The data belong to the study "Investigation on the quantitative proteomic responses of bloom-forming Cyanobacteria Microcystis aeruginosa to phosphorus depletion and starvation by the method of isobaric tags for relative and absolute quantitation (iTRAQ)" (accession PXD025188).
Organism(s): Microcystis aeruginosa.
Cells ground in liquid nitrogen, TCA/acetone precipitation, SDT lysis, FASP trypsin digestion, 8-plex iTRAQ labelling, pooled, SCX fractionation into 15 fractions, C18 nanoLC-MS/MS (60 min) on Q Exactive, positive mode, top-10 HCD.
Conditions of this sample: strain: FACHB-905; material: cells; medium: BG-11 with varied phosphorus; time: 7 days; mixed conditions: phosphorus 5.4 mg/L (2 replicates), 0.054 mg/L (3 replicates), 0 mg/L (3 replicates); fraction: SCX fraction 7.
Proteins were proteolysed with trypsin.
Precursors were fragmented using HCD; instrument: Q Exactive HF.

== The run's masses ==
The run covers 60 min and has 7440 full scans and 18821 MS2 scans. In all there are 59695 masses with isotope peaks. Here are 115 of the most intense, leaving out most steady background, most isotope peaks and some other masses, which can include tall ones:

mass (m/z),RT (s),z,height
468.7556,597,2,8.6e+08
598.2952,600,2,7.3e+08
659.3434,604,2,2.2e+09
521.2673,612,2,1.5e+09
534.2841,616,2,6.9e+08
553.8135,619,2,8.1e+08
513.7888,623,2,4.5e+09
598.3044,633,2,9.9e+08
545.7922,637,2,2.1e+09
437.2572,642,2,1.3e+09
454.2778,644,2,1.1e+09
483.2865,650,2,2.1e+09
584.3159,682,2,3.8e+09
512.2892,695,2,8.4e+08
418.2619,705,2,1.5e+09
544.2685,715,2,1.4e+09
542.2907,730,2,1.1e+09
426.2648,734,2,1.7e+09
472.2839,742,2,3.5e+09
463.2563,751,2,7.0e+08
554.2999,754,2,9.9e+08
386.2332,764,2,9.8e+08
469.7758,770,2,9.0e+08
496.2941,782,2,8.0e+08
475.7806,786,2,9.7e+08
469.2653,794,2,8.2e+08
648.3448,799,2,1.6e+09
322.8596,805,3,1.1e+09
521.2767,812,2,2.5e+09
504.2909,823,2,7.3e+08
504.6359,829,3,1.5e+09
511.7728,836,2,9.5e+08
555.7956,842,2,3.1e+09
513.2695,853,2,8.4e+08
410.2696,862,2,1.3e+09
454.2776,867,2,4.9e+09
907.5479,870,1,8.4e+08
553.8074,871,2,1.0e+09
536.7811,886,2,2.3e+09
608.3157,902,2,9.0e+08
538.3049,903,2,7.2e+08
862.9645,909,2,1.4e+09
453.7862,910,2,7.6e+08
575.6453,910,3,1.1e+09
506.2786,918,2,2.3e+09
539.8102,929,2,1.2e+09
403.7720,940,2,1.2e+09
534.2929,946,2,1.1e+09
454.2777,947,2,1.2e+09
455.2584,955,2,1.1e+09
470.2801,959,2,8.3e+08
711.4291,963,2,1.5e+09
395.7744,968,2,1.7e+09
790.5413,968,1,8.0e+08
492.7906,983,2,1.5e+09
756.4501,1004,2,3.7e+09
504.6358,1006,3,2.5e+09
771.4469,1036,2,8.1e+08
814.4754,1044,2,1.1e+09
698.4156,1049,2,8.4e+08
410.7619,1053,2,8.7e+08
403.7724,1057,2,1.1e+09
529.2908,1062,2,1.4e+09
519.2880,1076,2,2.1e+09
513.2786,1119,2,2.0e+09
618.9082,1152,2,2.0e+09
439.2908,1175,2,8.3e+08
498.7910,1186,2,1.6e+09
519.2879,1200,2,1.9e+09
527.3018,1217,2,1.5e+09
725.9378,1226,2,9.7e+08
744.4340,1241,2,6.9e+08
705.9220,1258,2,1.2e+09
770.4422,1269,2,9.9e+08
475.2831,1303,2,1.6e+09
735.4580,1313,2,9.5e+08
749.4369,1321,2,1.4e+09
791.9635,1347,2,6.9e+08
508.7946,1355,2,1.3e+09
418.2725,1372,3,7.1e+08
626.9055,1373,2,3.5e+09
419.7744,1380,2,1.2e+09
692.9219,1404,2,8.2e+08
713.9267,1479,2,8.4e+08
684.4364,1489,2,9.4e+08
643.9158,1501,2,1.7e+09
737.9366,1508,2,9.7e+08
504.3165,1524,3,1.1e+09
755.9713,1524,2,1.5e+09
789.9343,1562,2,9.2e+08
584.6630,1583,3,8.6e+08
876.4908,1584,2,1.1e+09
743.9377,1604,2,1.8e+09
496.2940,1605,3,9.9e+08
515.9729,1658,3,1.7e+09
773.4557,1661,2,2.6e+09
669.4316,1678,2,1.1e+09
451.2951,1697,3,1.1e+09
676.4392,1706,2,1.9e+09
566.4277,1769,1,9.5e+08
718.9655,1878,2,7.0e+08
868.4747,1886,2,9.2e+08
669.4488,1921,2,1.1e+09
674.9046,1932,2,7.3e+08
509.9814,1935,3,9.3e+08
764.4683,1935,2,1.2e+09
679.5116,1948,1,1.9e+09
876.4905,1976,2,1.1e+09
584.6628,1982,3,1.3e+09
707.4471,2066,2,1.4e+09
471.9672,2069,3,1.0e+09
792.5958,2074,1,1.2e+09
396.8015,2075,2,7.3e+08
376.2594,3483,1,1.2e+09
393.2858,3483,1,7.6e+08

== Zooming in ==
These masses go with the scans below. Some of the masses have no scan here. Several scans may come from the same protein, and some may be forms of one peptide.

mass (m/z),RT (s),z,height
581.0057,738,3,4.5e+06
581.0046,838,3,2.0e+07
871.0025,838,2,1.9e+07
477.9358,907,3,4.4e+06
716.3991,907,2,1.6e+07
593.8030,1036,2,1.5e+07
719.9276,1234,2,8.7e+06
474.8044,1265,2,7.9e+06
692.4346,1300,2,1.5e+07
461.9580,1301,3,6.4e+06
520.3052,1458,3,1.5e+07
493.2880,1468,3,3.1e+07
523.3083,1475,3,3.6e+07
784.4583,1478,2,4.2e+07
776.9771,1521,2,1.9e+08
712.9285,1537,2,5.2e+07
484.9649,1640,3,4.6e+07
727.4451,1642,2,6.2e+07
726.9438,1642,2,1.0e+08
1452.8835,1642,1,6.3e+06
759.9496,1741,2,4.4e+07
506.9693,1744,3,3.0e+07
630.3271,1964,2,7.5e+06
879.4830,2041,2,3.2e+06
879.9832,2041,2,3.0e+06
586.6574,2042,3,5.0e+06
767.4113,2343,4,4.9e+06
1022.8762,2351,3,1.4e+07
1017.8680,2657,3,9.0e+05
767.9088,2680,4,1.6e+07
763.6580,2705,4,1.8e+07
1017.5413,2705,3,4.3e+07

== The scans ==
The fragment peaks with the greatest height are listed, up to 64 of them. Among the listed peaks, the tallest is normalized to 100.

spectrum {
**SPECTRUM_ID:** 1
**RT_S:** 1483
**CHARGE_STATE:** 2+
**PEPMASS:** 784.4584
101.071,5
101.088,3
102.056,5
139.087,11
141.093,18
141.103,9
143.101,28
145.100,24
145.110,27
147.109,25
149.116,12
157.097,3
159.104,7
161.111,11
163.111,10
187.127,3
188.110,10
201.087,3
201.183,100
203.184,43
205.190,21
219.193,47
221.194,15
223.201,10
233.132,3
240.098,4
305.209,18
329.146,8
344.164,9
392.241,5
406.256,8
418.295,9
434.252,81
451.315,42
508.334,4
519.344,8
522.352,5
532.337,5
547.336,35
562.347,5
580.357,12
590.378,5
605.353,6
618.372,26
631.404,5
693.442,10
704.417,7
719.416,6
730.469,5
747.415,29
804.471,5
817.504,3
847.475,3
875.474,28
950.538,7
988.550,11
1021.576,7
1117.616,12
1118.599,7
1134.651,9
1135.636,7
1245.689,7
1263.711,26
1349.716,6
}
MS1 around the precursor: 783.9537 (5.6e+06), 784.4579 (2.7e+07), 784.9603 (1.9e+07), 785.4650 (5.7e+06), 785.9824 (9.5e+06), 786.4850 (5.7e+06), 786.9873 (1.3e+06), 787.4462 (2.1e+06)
Candidates: {"(+304.21)-ELAEQLEK(+304.21)": "99%"}
Peak labels: Q immonium at 101.071; E immonium at 102.056; intact tag at 305.209; int AEQ at 329.146; a1 at 406.256; b1 at 434.252; y1 at 451.315; a2 at 519.344; b2 at 547.336; y2-H2O at 562.347; y2 at 580.357; a3 at 590.378; b3 at 618.372; y3 at 693.442; a4 at 719.416; b4 at 747.415; y4-NH3 at 804.471; a5 at 847.475; b5 at 875.474; y5 at 950.538; b6 at 988.550; y6 at 1021.576; y7 at 1134.651

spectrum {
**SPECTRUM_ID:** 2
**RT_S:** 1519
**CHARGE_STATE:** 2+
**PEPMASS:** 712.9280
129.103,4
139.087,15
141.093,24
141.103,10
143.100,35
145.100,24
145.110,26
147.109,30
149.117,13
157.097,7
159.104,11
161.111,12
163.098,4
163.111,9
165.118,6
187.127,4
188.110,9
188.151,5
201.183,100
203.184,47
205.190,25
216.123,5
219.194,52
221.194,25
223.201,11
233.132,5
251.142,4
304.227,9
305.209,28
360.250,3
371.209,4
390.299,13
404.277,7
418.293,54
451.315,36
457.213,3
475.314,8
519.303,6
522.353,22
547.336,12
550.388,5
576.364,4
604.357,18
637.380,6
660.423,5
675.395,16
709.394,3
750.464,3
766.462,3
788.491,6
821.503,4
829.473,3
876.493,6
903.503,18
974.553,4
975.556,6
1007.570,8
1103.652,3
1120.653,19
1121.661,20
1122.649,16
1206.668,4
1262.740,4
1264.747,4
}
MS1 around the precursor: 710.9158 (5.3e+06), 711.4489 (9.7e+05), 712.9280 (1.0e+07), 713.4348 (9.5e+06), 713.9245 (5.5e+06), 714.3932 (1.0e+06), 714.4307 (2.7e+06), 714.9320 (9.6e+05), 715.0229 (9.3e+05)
Candidates: {"(+304.21)-LGEALDAK(+304.21)": "95%"}
Peak labels: intact tag at 305.209; a1 at 390.299; b1 at 418.293; y1 at 451.315; b2 at 475.314; y2 at 522.353; a3 at 576.364; b3 at 604.357; y3 at 637.380; b4 at 675.395; y4 at 750.464; b5 at 788.491; y5 at 821.503; b6 at 903.503; b7 at 974.553; y7 at 1007.570

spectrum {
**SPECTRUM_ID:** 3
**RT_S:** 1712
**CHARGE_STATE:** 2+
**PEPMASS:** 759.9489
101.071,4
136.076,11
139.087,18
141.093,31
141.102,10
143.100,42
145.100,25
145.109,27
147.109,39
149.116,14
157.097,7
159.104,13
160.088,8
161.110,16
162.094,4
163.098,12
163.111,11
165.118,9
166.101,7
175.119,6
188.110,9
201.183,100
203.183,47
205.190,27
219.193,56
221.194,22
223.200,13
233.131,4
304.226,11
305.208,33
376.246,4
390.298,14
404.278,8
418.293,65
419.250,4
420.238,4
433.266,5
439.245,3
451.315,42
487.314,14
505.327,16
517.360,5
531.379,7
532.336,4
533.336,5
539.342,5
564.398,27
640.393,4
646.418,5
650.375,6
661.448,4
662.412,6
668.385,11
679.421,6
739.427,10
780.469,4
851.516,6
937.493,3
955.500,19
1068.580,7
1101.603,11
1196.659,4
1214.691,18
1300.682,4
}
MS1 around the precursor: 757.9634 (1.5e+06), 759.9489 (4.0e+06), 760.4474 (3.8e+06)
Candidates: {"(+304.21)-LSYATDLK(+304.21)": "99%"}
Peak labels: Y immonium at 136.076; intact tag at 305.208; a1 at 390.298; b1 at 418.293; y1 at 451.315; b2-H2O at 487.314; b2 at 505.327; y2 at 564.398; a3 at 640.393; b3-H2O at 650.375; b3 at 668.385; y3 at 679.421; b4 at 739.427; y4 at 780.469; y5 at 851.516; b6-H2O at 937.493; b6 at 955.500; b7 at 1068.580; y7 at 1101.603

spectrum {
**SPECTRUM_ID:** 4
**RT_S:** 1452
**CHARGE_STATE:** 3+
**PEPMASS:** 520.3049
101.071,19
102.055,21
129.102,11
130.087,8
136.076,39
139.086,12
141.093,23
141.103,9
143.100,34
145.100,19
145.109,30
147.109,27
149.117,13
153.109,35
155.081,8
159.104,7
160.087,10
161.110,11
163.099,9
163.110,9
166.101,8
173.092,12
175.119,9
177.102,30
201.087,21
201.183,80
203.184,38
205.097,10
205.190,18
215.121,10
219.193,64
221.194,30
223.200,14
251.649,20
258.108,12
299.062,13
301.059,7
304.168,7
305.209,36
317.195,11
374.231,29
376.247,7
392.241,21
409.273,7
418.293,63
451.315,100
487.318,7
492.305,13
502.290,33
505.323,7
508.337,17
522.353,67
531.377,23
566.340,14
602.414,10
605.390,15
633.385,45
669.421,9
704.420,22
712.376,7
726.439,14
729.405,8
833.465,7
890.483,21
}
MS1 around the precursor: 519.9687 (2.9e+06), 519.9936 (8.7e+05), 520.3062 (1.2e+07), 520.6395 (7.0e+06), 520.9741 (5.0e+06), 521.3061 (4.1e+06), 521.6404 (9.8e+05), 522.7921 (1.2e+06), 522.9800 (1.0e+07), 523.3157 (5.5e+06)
Candidates: {"(+304.21)-SQIAEGFAK(+304.21)": "99%"}
Peak labels: Q immonium at 101.071; E immonium at 102.055; int AEG at 258.108; intact tag at 305.209; b1 at 392.241; y1 at 451.315; a2 at 492.305; b2-H2O at 502.290; y2-NH3 at 505.323; y2 at 522.353; a3 at 605.390; b3 at 633.385; y3 at 669.421; b4 at 704.420; y4 at 726.439; b5 at 833.465; b6 at 890.483

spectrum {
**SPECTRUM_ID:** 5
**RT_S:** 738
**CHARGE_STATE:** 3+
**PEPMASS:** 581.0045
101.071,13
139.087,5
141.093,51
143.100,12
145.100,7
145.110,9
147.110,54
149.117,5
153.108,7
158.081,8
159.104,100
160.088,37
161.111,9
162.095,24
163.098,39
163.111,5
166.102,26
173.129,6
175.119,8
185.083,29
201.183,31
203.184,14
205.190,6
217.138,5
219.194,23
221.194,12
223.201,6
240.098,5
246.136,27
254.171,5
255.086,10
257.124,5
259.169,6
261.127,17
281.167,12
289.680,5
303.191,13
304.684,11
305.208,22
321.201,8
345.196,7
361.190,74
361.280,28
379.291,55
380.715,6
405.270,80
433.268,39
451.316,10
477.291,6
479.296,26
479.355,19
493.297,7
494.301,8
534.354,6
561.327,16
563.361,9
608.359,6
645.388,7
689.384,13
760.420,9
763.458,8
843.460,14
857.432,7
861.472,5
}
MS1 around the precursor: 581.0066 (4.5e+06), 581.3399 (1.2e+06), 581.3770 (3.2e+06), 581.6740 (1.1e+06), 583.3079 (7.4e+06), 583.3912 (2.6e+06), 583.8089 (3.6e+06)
Candidates: {"(+304.21)-QQQATVTQTK(+304.21)": "99%"}
Peak labels: Q immonium at 101.071; intact tag at 305.208; a1 at 405.270; b1 at 433.268; y1 at 451.316; y2-H2O at 534.354; b2 at 561.327; b3 at 689.384; b4 at 760.420; y4-H2O at 763.458; b5-H2O at 843.460; b5 at 861.472

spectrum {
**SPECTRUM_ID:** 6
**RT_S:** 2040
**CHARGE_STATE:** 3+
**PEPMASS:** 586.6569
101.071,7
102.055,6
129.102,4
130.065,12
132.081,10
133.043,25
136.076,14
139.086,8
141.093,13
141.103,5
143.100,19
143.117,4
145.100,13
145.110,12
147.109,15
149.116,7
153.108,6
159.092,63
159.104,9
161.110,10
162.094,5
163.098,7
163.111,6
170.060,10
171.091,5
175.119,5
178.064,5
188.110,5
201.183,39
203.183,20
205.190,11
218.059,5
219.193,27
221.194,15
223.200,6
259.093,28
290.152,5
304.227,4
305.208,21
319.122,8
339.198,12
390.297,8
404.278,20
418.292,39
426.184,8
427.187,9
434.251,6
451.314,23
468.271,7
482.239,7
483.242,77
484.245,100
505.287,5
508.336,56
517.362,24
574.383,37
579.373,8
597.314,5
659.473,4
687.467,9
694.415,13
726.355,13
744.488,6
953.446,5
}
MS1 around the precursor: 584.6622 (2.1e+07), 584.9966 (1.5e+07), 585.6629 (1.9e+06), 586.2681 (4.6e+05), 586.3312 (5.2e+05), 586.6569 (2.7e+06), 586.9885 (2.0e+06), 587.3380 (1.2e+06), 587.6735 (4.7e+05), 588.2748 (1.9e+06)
Candidates: {"(+304.21)-LVGIGC(+57.02)C(+57.02)WGK(+304.21)": "99%"}
Peak labels: C(cam) immonium at 133.043; W immonium at 159.092; intact tag at 305.208; y3-NH3++ at 339.198; a1 at 390.297; b1 at 418.292; y1 at 451.314; y2 at 508.336; b2 at 517.362; b3 at 574.383; a4 at 659.473; b4 at 687.467; y3 at 694.415; b5 at 744.488

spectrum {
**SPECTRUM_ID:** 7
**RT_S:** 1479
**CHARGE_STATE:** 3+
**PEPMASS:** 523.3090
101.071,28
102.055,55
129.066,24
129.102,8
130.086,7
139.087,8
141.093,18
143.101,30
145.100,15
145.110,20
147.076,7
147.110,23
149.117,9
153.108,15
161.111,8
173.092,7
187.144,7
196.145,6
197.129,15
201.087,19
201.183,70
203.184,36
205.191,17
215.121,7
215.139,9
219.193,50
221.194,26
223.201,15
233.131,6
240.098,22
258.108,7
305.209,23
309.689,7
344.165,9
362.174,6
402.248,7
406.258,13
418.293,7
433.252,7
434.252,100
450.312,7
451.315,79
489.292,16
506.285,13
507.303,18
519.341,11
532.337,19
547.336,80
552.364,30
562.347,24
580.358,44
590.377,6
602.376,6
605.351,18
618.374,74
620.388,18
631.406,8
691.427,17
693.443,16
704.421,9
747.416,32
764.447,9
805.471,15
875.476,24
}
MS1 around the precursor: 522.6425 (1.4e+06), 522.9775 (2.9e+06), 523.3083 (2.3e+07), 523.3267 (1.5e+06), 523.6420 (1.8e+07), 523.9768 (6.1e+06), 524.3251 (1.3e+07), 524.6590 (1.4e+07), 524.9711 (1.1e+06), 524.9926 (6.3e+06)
The same neutral mass as scan 1, in a different charge state and at about the same time. Recurring here: that scan's b1, b2, b3, b4, b5, y1, y2 and y3.
Candidates: {"(+304.21)-ELAEQLEK(+304.21)": "99%"}
Peak labels: Q immonium at 101.071; E immonium at 102.055; intact tag at 305.209; y4-H2O++ at 402.248; a1 at 406.258; b1 at 434.252; y1 at 451.315; a2 at 519.341; b2 at 547.336; y2-H2O at 562.347; y2 at 580.358; a3 at 590.377; b3 at 618.374; y3 at 693.443; b4 at 747.416; b5 at 875.476

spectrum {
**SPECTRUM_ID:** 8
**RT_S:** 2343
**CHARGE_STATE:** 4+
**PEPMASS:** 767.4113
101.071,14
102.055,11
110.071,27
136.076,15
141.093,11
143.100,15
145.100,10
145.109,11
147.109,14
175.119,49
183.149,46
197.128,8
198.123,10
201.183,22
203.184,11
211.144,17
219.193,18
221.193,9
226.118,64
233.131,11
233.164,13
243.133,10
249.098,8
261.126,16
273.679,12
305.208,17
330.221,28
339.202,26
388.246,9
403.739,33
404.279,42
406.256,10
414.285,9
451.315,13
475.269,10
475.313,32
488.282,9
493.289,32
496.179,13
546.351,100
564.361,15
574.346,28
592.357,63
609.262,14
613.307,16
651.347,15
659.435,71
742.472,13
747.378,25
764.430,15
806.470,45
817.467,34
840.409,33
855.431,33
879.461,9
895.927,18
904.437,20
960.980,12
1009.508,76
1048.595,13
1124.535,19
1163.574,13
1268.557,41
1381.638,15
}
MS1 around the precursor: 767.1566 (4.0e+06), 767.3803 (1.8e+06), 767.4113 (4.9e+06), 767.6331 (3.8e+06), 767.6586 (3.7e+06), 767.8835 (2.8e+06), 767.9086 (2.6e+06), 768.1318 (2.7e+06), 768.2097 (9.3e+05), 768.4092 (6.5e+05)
Candidates: {"(+304.21)-VAAIM(+15.99)LEPLQGEGGVRPGDIEYFQR as its M+1 isotope": "99%"}
Peak labels: Q immonium at 101.071; E immonium at 102.055; Y immonium at 136.076; y1 at 175.119; int PL-CO at 183.149; int PL at 211.144; int IM(+15.99)-CO at 233.131; int LE at 243.133; int IM(+15.99) at 261.126; int PLQ at 339.202; b1 at 404.279; b2 at 475.313; b3 at 546.351; y4 at 613.307; b4 at 659.435; b5-CH4SO at 742.472; y13++ at 747.378; b5 at 806.470; y15++ at 840.409; y6 at 855.431; y16-NH3++ at 895.927; y16++ at 904.437; y17++ at 960.980; y18++ at 1009.508; b7 at 1048.595; y9 at 1124.535

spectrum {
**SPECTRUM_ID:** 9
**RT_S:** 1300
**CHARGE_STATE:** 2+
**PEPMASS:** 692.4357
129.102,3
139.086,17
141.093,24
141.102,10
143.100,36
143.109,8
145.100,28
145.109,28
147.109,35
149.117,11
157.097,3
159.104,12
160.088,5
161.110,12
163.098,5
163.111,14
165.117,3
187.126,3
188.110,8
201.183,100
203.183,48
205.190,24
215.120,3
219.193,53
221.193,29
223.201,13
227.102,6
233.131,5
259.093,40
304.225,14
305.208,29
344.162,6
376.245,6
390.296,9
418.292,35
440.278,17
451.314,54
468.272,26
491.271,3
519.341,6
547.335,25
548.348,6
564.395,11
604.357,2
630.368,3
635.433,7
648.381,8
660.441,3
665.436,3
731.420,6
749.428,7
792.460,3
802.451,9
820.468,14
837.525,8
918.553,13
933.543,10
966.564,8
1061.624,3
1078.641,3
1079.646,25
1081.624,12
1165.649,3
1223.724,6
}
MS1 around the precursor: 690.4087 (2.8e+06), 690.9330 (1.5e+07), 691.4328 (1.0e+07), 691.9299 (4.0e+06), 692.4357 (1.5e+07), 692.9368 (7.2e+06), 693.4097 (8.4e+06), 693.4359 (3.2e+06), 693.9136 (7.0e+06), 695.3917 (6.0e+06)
Candidates: {"(+304.21)-LETTAIK(+304.21)": "99%"}
Peak labels: intact tag at 305.208; a1 at 390.296; b1 at 418.292; y1 at 451.314; a2 at 519.341; b2 at 547.335; y2 at 564.395; b3-H2O at 630.368; y3 at 635.433; b3 at 648.381; b4-H2O at 731.420; b4 at 749.428; b5-H2O at 802.451; b5 at 820.468; y5 at 837.525; b6 at 933.543; y6 at 966.564

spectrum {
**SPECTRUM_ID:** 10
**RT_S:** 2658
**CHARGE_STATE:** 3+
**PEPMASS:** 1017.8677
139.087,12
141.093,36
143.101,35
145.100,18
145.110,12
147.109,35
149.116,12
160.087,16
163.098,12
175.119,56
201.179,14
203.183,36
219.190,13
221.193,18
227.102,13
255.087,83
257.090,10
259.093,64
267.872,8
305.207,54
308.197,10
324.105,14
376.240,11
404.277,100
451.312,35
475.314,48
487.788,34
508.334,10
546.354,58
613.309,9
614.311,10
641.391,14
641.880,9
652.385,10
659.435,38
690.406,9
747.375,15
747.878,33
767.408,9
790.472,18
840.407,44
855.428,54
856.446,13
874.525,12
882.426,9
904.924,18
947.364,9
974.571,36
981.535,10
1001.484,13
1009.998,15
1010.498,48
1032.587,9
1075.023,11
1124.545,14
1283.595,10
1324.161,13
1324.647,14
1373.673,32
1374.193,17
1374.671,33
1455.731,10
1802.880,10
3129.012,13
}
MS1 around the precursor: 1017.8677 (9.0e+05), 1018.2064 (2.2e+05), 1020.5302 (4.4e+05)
Candidates: {"(+304.21)-VAAIMLEPLQ(+0.98)GEGGVRPGDIEYFQR as its M+1 isotope": "90%"}
Peak labels: y1 at 175.119; b1 at 404.277; b2 at 475.314; b3 at 546.354; y4 at 613.309; y4 iso1 at 614.311; b4 at 659.435; y13++ at 747.375; y13++ iso1 at 747.878; b5 at 790.472; y15++ at 840.407; y6 at 855.428; y16++ at 904.924; y18-NH3++ at 1001.484; y18++ at 1009.998; y18++ iso1 at 1010.498; b7 at 1032.587; y9 at 1124.545; y24++ at 1324.161

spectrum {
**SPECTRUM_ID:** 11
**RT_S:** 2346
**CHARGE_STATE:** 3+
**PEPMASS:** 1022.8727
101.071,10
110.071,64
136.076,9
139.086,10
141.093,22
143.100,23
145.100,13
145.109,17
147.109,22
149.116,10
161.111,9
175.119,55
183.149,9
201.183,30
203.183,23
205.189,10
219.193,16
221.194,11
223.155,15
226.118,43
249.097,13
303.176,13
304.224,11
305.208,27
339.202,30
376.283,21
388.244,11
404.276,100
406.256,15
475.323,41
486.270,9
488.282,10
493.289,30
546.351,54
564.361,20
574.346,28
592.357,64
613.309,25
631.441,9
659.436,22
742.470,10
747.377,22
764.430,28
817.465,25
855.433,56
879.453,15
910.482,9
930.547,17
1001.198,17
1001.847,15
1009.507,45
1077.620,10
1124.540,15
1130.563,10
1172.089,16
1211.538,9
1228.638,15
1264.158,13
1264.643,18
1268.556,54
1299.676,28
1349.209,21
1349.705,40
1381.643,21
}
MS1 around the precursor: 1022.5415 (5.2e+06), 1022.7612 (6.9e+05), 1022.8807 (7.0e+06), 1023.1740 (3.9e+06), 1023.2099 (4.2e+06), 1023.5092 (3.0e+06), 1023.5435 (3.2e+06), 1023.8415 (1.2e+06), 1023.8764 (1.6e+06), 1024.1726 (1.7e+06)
Candidates: {"(+304.21)-VAAIM(+15.99)LEPLQGEGGVRPGDIEYFQR as its M+1 isotope": "99%"}
Peak labels: Q immonium at 101.071; Y immonium at 136.076; y1 at 175.119; y2 at 303.176; int PLQ at 339.202; a1 at 376.283; b1 at 404.276; b2 at 475.323; b3 at 546.351; y4 at 613.309; a4 at 631.441; b4 at 659.436; b5-CH4SO at 742.470; y13++ at 747.377; y6 at 855.433; parent-CH4SO+++ at 1001.198; y18++ at 1009.507; y9 at 1124.540; y20++ at 1130.563; b22-H2O++ at 1299.676

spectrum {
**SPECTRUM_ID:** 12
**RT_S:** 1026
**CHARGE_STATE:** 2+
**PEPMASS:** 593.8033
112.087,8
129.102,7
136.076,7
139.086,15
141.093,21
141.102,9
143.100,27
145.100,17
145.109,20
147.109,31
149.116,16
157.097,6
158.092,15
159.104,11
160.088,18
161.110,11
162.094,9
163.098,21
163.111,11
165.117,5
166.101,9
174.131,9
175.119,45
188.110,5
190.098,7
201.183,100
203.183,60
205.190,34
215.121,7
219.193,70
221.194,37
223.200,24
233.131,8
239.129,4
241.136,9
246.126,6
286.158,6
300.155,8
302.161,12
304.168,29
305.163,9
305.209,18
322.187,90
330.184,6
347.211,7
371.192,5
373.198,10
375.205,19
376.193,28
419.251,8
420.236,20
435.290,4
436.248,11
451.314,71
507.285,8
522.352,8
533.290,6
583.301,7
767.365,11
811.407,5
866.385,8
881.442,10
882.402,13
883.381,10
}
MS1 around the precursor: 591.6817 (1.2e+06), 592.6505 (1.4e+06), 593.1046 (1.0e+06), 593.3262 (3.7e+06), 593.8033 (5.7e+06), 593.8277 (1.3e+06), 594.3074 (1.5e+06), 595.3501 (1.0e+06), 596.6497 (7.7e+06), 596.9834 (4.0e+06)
Candidates: {"(+304.21)-DYLDSNR": "30%"}
Peak labels: R-NH3 immonium at 112.087; Y immonium at 136.076; y1-NH3 at 158.092; y1 at 175.119; intact tag at 305.209; y3 at 376.193; b1 at 420.236; b2 at 583.301; y6 at 767.365; b4 at 811.407

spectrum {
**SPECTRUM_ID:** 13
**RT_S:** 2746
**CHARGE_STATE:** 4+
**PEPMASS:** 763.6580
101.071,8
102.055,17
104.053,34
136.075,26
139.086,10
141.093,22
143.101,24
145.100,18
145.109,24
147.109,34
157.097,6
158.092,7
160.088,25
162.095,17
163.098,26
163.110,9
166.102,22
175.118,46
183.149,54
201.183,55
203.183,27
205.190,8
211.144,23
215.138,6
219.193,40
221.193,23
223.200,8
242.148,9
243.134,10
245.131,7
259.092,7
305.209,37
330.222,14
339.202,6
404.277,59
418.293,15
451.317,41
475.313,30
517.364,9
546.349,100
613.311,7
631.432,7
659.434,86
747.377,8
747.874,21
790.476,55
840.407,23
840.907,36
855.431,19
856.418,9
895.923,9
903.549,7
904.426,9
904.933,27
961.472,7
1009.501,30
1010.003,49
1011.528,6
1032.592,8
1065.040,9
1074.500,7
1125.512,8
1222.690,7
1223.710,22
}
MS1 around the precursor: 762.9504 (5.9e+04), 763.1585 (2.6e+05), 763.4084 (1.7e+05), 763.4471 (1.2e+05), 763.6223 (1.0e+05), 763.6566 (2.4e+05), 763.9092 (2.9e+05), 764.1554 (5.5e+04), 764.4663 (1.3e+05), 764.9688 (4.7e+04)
Candidates: {"(+304.21)-VAAIMLEPLQGEGGVRPGDIEYFQR as its M+2 isotope": "90%"}
Peak labels: Q immonium at 101.071; E immonium at 102.055; M immonium at 104.053; Y immonium at 136.075; y1-NH3 at 158.092; y1 at 175.118; intact tag at 305.209; int PLQ at 339.202; b1 at 404.277; b2 at 475.313; b3 at 546.349; y4 at 613.311; b4 at 659.434; y13++ at 747.377; y13++ iso1 at 747.874; b5 at 790.476; y15++ at 840.407; y15++ iso1 at 840.907; y6 at 855.431; y16-NH3++ at 895.923; b6 at 903.549; y16++ at 904.426; y16++ iso1 at 904.933; y18++ at 1009.501; y18++ iso1 at 1010.003; b7 at 1032.592

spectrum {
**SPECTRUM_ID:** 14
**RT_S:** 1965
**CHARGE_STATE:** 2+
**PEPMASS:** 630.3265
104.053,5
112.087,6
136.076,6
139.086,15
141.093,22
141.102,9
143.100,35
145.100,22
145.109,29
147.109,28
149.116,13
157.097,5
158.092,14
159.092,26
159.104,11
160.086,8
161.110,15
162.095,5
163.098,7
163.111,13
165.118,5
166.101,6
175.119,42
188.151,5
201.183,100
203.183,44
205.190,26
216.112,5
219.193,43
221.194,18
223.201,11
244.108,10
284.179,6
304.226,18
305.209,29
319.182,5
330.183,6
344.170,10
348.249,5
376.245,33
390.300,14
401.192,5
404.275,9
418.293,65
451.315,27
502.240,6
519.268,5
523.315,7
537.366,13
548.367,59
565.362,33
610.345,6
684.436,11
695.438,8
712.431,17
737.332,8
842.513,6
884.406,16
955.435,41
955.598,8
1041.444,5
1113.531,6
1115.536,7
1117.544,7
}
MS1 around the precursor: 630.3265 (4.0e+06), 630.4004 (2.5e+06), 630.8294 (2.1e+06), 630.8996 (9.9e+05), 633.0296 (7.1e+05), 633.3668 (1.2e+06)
Candidates: {"(+304.21)-AFSMTGWR": "98%"}
Peak labels: M immonium at 104.053; R-NH3 immonium at 112.087; y1-NH3 at 158.092; W immonium at 159.092; y1 at 175.119; intact tag at 305.209; y2-NH3 at 344.170; a1 at 348.249; b1 at 376.245; y3-NH3 at 401.192; y4-NH3 at 502.240; y4 at 519.268; b2 at 523.315; b3 at 610.345; y6 at 737.332; y7 at 884.406

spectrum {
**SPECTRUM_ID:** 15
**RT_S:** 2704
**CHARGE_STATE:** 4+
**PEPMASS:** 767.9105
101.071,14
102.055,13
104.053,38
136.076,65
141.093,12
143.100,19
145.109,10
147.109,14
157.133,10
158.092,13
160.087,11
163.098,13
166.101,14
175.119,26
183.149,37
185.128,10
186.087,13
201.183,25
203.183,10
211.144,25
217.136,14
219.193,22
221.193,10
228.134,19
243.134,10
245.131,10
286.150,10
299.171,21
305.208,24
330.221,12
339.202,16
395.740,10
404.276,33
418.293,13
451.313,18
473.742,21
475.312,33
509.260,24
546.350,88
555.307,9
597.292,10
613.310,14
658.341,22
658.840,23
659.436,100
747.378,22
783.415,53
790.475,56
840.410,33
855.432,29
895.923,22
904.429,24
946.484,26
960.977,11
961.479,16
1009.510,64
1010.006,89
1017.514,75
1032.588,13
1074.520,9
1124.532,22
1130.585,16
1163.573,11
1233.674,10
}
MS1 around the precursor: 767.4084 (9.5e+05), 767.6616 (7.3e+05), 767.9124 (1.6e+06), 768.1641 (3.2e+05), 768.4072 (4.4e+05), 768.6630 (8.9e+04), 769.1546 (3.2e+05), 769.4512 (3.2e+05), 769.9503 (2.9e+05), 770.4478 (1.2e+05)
Candidates: {"(+304.21)-VAAIMLEP(+15.99)LQGEGGVRPGDIEYFQR as its M+3 isotope": "65%", "(+304.21)-VAAIM(+15.99)LEPLQGEGGVRPGDIEYFQR as its M+3 isotope": "30%"}
Peak labels, taking the likeliest candidate: Q immonium at 101.071; E immonium at 102.055; M immonium at 104.053; Y immonium at 136.076; int AI-CO at 157.133; y1-NH3 at 158.092; y1 at 175.119; int AI at 185.128; int QG at 186.087; int IM-CO at 217.136; int LE at 243.134; int IM at 245.131; y2-NH3 at 286.150; int LQG at 299.171; intact tag at 305.208; b1 at 404.276; b2 at 475.312; b3 at 546.350; y4 at 613.310; b4 at 659.436; y13++ at 747.378; b5 at 790.475; y15++ at 840.410; y6 at 855.432; y16-NH3++ at 895.923; y16++ at 904.429; y17++ at 960.977; y17++ iso1 at 961.479; y18++ at 1017.514; b7 at 1032.588; y9 at 1124.532

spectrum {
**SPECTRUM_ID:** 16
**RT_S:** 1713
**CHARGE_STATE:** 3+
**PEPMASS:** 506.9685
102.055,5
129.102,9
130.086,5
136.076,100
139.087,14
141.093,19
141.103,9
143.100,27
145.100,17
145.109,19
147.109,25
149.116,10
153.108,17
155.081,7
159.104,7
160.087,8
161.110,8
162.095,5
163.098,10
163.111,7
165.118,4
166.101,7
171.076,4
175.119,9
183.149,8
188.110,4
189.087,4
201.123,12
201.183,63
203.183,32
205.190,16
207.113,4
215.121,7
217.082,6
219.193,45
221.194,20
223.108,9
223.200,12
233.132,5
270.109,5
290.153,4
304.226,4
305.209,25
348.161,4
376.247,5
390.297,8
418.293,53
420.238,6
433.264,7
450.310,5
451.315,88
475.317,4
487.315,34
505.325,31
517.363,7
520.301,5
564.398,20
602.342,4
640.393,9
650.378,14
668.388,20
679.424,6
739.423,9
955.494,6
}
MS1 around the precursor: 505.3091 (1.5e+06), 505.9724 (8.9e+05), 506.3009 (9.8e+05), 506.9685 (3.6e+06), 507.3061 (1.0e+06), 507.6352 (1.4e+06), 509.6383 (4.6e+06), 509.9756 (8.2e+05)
Same neutral mass as scan 3, in a different charge state and at about the same time. Shared peaks include scan 3's b1, b2, b3, b4, b6, y1, y2 and y3.
Candidates: {"(+304.21)-LSYATDLK(+304.21)": "99%"}
Peak labels: Y immonium at 136.076; int TD-CO at 189.087; int TD at 217.082; intact tag at 305.209; a1 at 390.297; b1 at 418.293; y1 at 451.315; b2-H2O at 487.315; b2 at 505.325; y2 at 564.398; a3 at 640.393; b3-H2O at 650.378; b3 at 668.388; y3 at 679.424; b4 at 739.423; b6 at 955.494

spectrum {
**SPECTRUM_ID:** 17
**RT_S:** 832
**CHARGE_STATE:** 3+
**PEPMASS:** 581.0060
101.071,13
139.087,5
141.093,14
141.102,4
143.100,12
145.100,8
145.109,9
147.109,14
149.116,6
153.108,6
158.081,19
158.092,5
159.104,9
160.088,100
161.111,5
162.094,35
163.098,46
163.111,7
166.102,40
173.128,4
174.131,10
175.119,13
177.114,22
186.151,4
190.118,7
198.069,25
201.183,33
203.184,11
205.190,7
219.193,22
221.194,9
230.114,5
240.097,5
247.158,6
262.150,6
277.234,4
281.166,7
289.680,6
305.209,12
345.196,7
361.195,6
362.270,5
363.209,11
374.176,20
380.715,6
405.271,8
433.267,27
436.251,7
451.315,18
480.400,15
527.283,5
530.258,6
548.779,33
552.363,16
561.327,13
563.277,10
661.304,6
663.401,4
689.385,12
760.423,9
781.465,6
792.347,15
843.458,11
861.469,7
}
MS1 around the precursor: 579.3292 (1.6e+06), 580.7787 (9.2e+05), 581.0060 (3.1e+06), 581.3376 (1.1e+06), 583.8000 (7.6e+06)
The same precursor as scan 5, but 2 min later. Shared peaks include scan 5's b1, b2, b3, b4, b5 and y1.
Candidates: {"(+304.21)-QQQATVTQTK(+304.21)": "99%"}
Peak labels: Q immonium at 101.071; intact tag at 305.209; a1 at 405.271; b1 at 433.267; y1 at 451.315; y2 at 552.363; b2 at 561.327; y3-NH3 at 663.401; b3 at 689.385; b4 at 760.423; y4 at 781.465; b5-H2O at 843.458; b5 at 861.469

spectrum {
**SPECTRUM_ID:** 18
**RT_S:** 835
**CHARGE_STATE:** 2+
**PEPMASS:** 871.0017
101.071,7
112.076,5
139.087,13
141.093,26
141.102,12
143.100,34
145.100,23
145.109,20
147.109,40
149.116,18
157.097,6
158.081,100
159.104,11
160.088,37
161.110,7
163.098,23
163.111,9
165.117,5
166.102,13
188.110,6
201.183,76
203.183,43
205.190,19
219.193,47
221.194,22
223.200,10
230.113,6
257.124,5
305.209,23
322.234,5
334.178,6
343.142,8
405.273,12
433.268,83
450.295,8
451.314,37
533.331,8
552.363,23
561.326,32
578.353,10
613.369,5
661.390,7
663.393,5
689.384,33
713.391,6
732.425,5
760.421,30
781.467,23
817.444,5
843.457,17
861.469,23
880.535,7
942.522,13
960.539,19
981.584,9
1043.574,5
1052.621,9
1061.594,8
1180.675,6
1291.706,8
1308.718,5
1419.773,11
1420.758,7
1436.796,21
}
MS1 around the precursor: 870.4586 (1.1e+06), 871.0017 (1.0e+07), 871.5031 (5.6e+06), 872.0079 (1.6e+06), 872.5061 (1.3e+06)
The same neutral mass as scan 5, in a different charge state, but 2 min later. Shared peaks include that scan's b1, b2, b3, b4, b5 and y1.
Candidates: {"(+304.21)-QQQATVTQTK(+304.21)": "99%"}
Peak labels: Q immonium at 101.071; intact tag at 305.209; a1 at 405.273; b1 at 433.268; y1 at 451.314; a2 at 533.331; y2 at 552.363; b2 at 561.326; a3 at 661.390; y3-NH3 at 663.393; b3 at 689.384; a4 at 732.425; b4 at 760.421; y4 at 781.467; b5-H2O at 843.457; b5 at 861.469; y5 at 880.535; b6-H2O at 942.522; b6 at 960.539; y6 at 981.584; b7-H2O at 1043.574; y7 at 1052.621; y8 at 1180.675; y9-NH3 at 1291.706

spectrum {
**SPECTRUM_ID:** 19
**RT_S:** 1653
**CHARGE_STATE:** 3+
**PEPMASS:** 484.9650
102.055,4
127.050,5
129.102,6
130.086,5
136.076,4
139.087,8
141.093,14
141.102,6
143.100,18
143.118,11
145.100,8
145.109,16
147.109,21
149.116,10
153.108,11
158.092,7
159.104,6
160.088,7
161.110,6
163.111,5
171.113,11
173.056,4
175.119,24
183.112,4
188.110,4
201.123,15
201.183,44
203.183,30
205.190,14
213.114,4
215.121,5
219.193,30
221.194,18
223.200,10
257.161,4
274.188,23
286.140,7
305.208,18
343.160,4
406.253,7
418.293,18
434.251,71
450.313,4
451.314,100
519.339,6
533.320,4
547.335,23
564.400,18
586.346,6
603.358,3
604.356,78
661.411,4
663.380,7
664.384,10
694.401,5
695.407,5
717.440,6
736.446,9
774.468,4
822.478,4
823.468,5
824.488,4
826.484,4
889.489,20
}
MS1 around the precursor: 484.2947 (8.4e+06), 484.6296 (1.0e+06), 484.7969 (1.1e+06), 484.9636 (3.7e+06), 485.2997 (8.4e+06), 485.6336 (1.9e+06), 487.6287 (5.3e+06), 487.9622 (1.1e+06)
Candidates: {"(+304.21)-ELGLGDIK(+304.21)": "98%"}
Peak labels: E immonium at 102.055; int LG-CO at 143.118; int LG at 171.113; int GD at 173.056; y2-NH3++ at 274.188; int LGD at 286.140; intact tag at 305.208; int GLGD at 343.160; a1 at 406.253; b1 at 434.251; y1 at 451.314; a2 at 519.339; b2 at 547.335; y2 at 564.400; b3-H2O at 586.346; b3 at 604.356; y3-H2O at 661.411; b4 at 717.440; y4 at 736.446; b5 at 774.468; b6 at 889.489

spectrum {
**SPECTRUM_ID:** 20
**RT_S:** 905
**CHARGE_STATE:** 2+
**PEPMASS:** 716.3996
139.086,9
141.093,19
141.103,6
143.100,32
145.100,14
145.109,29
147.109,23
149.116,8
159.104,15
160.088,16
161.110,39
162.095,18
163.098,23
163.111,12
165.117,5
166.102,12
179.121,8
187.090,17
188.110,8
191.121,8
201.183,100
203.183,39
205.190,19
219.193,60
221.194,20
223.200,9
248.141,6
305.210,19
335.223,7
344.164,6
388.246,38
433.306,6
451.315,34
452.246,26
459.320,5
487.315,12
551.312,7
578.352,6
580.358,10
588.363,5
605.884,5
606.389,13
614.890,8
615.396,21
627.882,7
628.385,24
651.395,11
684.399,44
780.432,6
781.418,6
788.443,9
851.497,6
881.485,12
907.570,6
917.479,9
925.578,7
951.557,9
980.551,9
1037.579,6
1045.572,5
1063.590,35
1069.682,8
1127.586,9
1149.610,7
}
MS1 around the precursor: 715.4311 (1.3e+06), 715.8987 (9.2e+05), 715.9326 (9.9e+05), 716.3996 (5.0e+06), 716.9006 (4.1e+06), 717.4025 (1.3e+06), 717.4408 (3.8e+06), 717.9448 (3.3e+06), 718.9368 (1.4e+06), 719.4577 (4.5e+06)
Candidates: {"(+304.21)-M(+15.99)VTEAEK(+304.21)": "90%"}
Peak labels: intact tag at 305.210; y1-H2O at 433.306; y1 at 451.315; b1 at 452.246; b2-CH4SO at 487.315; b2 at 551.312; y2 at 580.358; b3-CH4SO at 588.363; y3 at 651.395; parent-CH4SO++ at 684.399; y4 at 780.432; b5-CH4SO at 788.443; y5 at 881.485; b6-CH4SO at 917.479; y6 at 980.551

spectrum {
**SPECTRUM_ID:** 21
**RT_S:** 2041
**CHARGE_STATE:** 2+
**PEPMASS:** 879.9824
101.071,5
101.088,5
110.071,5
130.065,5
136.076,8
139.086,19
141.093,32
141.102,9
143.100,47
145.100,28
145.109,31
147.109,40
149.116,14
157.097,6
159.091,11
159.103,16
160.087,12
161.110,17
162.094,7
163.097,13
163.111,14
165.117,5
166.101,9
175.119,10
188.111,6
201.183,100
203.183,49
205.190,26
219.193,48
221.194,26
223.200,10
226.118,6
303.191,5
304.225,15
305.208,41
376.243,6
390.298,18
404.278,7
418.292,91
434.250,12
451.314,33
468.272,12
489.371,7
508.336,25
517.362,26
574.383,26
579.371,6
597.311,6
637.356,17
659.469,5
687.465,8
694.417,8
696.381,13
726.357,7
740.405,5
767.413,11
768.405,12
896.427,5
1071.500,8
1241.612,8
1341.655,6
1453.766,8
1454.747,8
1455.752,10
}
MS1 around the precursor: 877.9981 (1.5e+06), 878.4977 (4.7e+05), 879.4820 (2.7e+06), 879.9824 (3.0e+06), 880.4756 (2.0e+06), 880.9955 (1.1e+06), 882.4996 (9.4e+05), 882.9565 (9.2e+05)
Candidates: {"(+304.21)-LVGIGC(+57.02)C(+57.02)WGK(+304.21) as its M+1 isotope": "99%"}
Peak labels: W immonium at 159.091; intact tag at 305.208; a1 at 390.298; b1 at 418.292; y1 at 451.314; a2 at 489.371; y2 at 508.336; b2 at 517.362; b3 at 574.383; a4 at 659.469; b4 at 687.465; y3 at 694.417; y6 at 1071.500; y8 at 1241.612

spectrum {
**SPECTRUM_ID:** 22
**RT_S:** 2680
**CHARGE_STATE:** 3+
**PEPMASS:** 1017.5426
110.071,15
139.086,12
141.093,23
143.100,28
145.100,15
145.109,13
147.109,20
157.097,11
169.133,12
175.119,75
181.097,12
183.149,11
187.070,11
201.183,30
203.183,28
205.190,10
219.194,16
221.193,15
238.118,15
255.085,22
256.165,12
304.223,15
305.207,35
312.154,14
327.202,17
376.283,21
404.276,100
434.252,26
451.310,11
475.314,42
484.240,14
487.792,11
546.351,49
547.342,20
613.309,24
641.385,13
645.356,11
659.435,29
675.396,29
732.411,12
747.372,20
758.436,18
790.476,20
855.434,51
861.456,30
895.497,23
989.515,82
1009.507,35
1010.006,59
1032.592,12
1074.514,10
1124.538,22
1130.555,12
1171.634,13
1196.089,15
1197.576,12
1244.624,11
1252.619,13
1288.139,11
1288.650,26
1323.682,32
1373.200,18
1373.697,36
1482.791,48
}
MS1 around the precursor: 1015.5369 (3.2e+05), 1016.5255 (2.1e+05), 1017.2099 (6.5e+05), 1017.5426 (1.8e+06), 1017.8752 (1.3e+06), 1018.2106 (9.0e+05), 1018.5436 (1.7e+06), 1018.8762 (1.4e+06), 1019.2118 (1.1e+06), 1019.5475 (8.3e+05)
Candidates: {"(+304.21)-VAAIMLEPLQGEGGVRPGDIEYFQR as its M+1 isotope": "90%"}
Peak labels: y1 at 175.119; int AAI at 256.165; a1 at 376.283; b1 at 404.276; b2 at 475.314; b3 at 546.351; y4 at 613.309; b4 at 659.435; y13++ at 747.372; b5 at 790.476; y6 at 855.434; y18++ at 1009.507; y18++ iso1 at 1010.006; b7 at 1032.592; y9 at 1124.538; y20++ at 1130.555; y21++ at 1196.089; y22++ at 1252.619; y23++ at 1288.139; y23++ iso1 at 1288.650; y24++ at 1323.682

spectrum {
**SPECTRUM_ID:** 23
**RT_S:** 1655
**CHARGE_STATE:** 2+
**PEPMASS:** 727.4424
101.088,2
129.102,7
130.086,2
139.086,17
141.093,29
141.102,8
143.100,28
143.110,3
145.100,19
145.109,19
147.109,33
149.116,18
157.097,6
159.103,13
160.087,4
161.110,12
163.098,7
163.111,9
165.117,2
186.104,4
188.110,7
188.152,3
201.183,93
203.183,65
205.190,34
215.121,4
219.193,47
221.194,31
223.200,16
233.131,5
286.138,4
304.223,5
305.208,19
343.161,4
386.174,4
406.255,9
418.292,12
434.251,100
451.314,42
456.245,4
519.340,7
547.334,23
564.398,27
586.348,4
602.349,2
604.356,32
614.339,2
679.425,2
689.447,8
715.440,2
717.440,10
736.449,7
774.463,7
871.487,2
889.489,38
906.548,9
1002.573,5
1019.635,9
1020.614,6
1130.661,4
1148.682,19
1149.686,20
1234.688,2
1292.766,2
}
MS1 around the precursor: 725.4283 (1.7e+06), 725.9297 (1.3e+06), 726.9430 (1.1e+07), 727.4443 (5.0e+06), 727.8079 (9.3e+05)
Candidates: {"(+304.21)-ELGLGDIK(+304.21) as its M+1 isotope": "99%"}
Peak labels: int LGD at 286.138; intact tag at 305.208; int GLGD at 343.161; a1 at 406.255; b1 at 434.251; y1 at 451.314; a2 at 519.340; b2 at 547.334; y2 at 564.398; b3-H2O at 586.348; b3 at 604.356; y3 at 679.425; a4 at 689.447; b4 at 717.440; y4 at 736.449; b5 at 774.463; b6-H2O at 871.487; b6 at 889.489; y6 at 906.548; b7 at 1002.573; y7 at 1019.635

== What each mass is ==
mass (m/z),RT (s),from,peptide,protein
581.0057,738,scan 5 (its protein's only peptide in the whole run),(+304.21)-QQQATVTQTK(+304.21),DUF2854 domain-containing protein (B0JTB6) (rests on one peptide)
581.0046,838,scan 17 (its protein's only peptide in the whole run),(+304.21)-QQQATVTQTK(+304.21),DUF2854 domain-containing protein (B0JTB6) (rests on one peptide)
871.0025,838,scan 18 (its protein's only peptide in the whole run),(+304.21)-QQQATVTQTK(+304.21),DUF2854 domain-containing protein (B0JTB6) (rests on one peptide)
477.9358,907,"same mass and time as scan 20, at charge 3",(+304.21)-M(+15.99)VTEAEK(+304.21),gdhA
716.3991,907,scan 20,(+304.21)-M(+15.99)VTEAEK(+304.21),gdhA
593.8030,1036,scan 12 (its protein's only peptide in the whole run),(+304.21)-DYLDSNR (only a guess),"panC, if the peptide is right (rests on one peptide)"
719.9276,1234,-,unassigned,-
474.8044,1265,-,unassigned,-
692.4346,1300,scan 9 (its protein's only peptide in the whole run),(+304.21)-LETTAIK(+304.21),thiE (rests on one peptide)
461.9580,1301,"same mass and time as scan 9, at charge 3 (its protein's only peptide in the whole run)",(+304.21)-LETTAIK(+304.21),thiE (rests on one peptide)
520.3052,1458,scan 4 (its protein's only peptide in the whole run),(+304.21)-SQIAEGFAK(+304.21),arsC (rests on one peptide)
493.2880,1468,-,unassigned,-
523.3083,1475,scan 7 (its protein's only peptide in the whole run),(+304.21)-ELAEQLEK(+304.21),pntB (rests on one peptide)
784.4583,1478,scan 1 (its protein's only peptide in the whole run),(+304.21)-ELAEQLEK(+304.21),pntB (rests on one peptide)
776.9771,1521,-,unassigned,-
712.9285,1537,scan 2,(+304.21)-LGEALDAK(+304.21),gdhA
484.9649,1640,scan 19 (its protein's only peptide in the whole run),(+304.21)-ELGLGDIK(+304.21),Bicarbonate transport system ATP-binding protein (B0JXJ6) (rests on one peptide)
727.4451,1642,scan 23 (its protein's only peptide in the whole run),(+304.21)-ELGLGDIK(+304.21) as its M+1 isotope,Bicarbonate transport system ATP-binding protein (B0JXJ6) (rests on one peptide)
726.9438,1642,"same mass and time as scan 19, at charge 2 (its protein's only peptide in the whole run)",(+304.21)-ELGLGDIK(+304.21),Bicarbonate transport system ATP-binding protein (B0JXJ6) (rests on one peptide)
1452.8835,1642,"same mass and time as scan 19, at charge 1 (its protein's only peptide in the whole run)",(+304.21)-ELGLGDIK(+304.21),Bicarbonate transport system ATP-binding protein (B0JXJ6) (rests on one peptide)
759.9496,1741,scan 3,(+304.21)-LSYATDLK(+304.21),aspC
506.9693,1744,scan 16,(+304.21)-LSYATDLK(+304.21),aspC
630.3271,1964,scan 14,(+304.21)-AFSMTGWR,aspC
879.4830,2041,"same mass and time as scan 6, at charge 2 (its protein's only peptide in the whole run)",(+304.21)-LVGIGC(+57.02)C(+57.02)WGK(+304.21),polA (rests on one peptide)
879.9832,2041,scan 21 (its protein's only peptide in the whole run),(+304.21)-LVGIGC(+57.02)C(+57.02)WGK(+304.21) as its M+1 isotope,polA (rests on one peptide)
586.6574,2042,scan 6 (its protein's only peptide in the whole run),(+304.21)-LVGIGC(+57.02)C(+57.02)WGK(+304.21),polA (rests on one peptide)
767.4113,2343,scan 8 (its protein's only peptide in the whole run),(+304.21)-VAAIM(+15.99)LEPLQGEGGVRPGDIEYFQR as its M+1 isotope,argD (rests on one peptide)
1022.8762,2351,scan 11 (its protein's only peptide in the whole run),(+304.21)-VAAIM(+15.99)LEPLQGEGGVRPGDIEYFQR as its M+1 isotope,argD (rests on one peptide)
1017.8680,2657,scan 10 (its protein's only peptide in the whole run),(+304.21)-VAAIMLEPLQ(+0.98)GEGGVRPGDIEYFQR as its M+1 isotope,argD (rests on one peptide)
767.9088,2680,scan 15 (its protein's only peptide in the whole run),(+304.21)-VAAIMLEP(+15.99)LQGEGGVRPGDIEYFQR as its M+3 isotope (site uncertain),argD (rests on one peptide)
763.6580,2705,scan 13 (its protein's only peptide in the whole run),(+304.21)-VAAIMLEPLQGEGGVRPGDIEYFQR as its M+2 isotope,argD (rests on one peptide)
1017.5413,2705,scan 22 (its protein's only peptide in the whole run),(+304.21)-VAAIMLEPLQGEGGVRPGDIEYFQR as its M+1 isotope,argD (rests on one peptide)

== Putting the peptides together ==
- Scans 2 and 20: 2 peptides of Glutamate dehydrogenase (gdhA, B0JQI9). These scans cover residues 382-388 and 412-419 of its 431 residues.
- Scans 3, 14 and 16: 2 peptides of Aminotransferase (aspC, B0JMS6). These scans cover residues 238-245 and 364-371 of its 387 residues.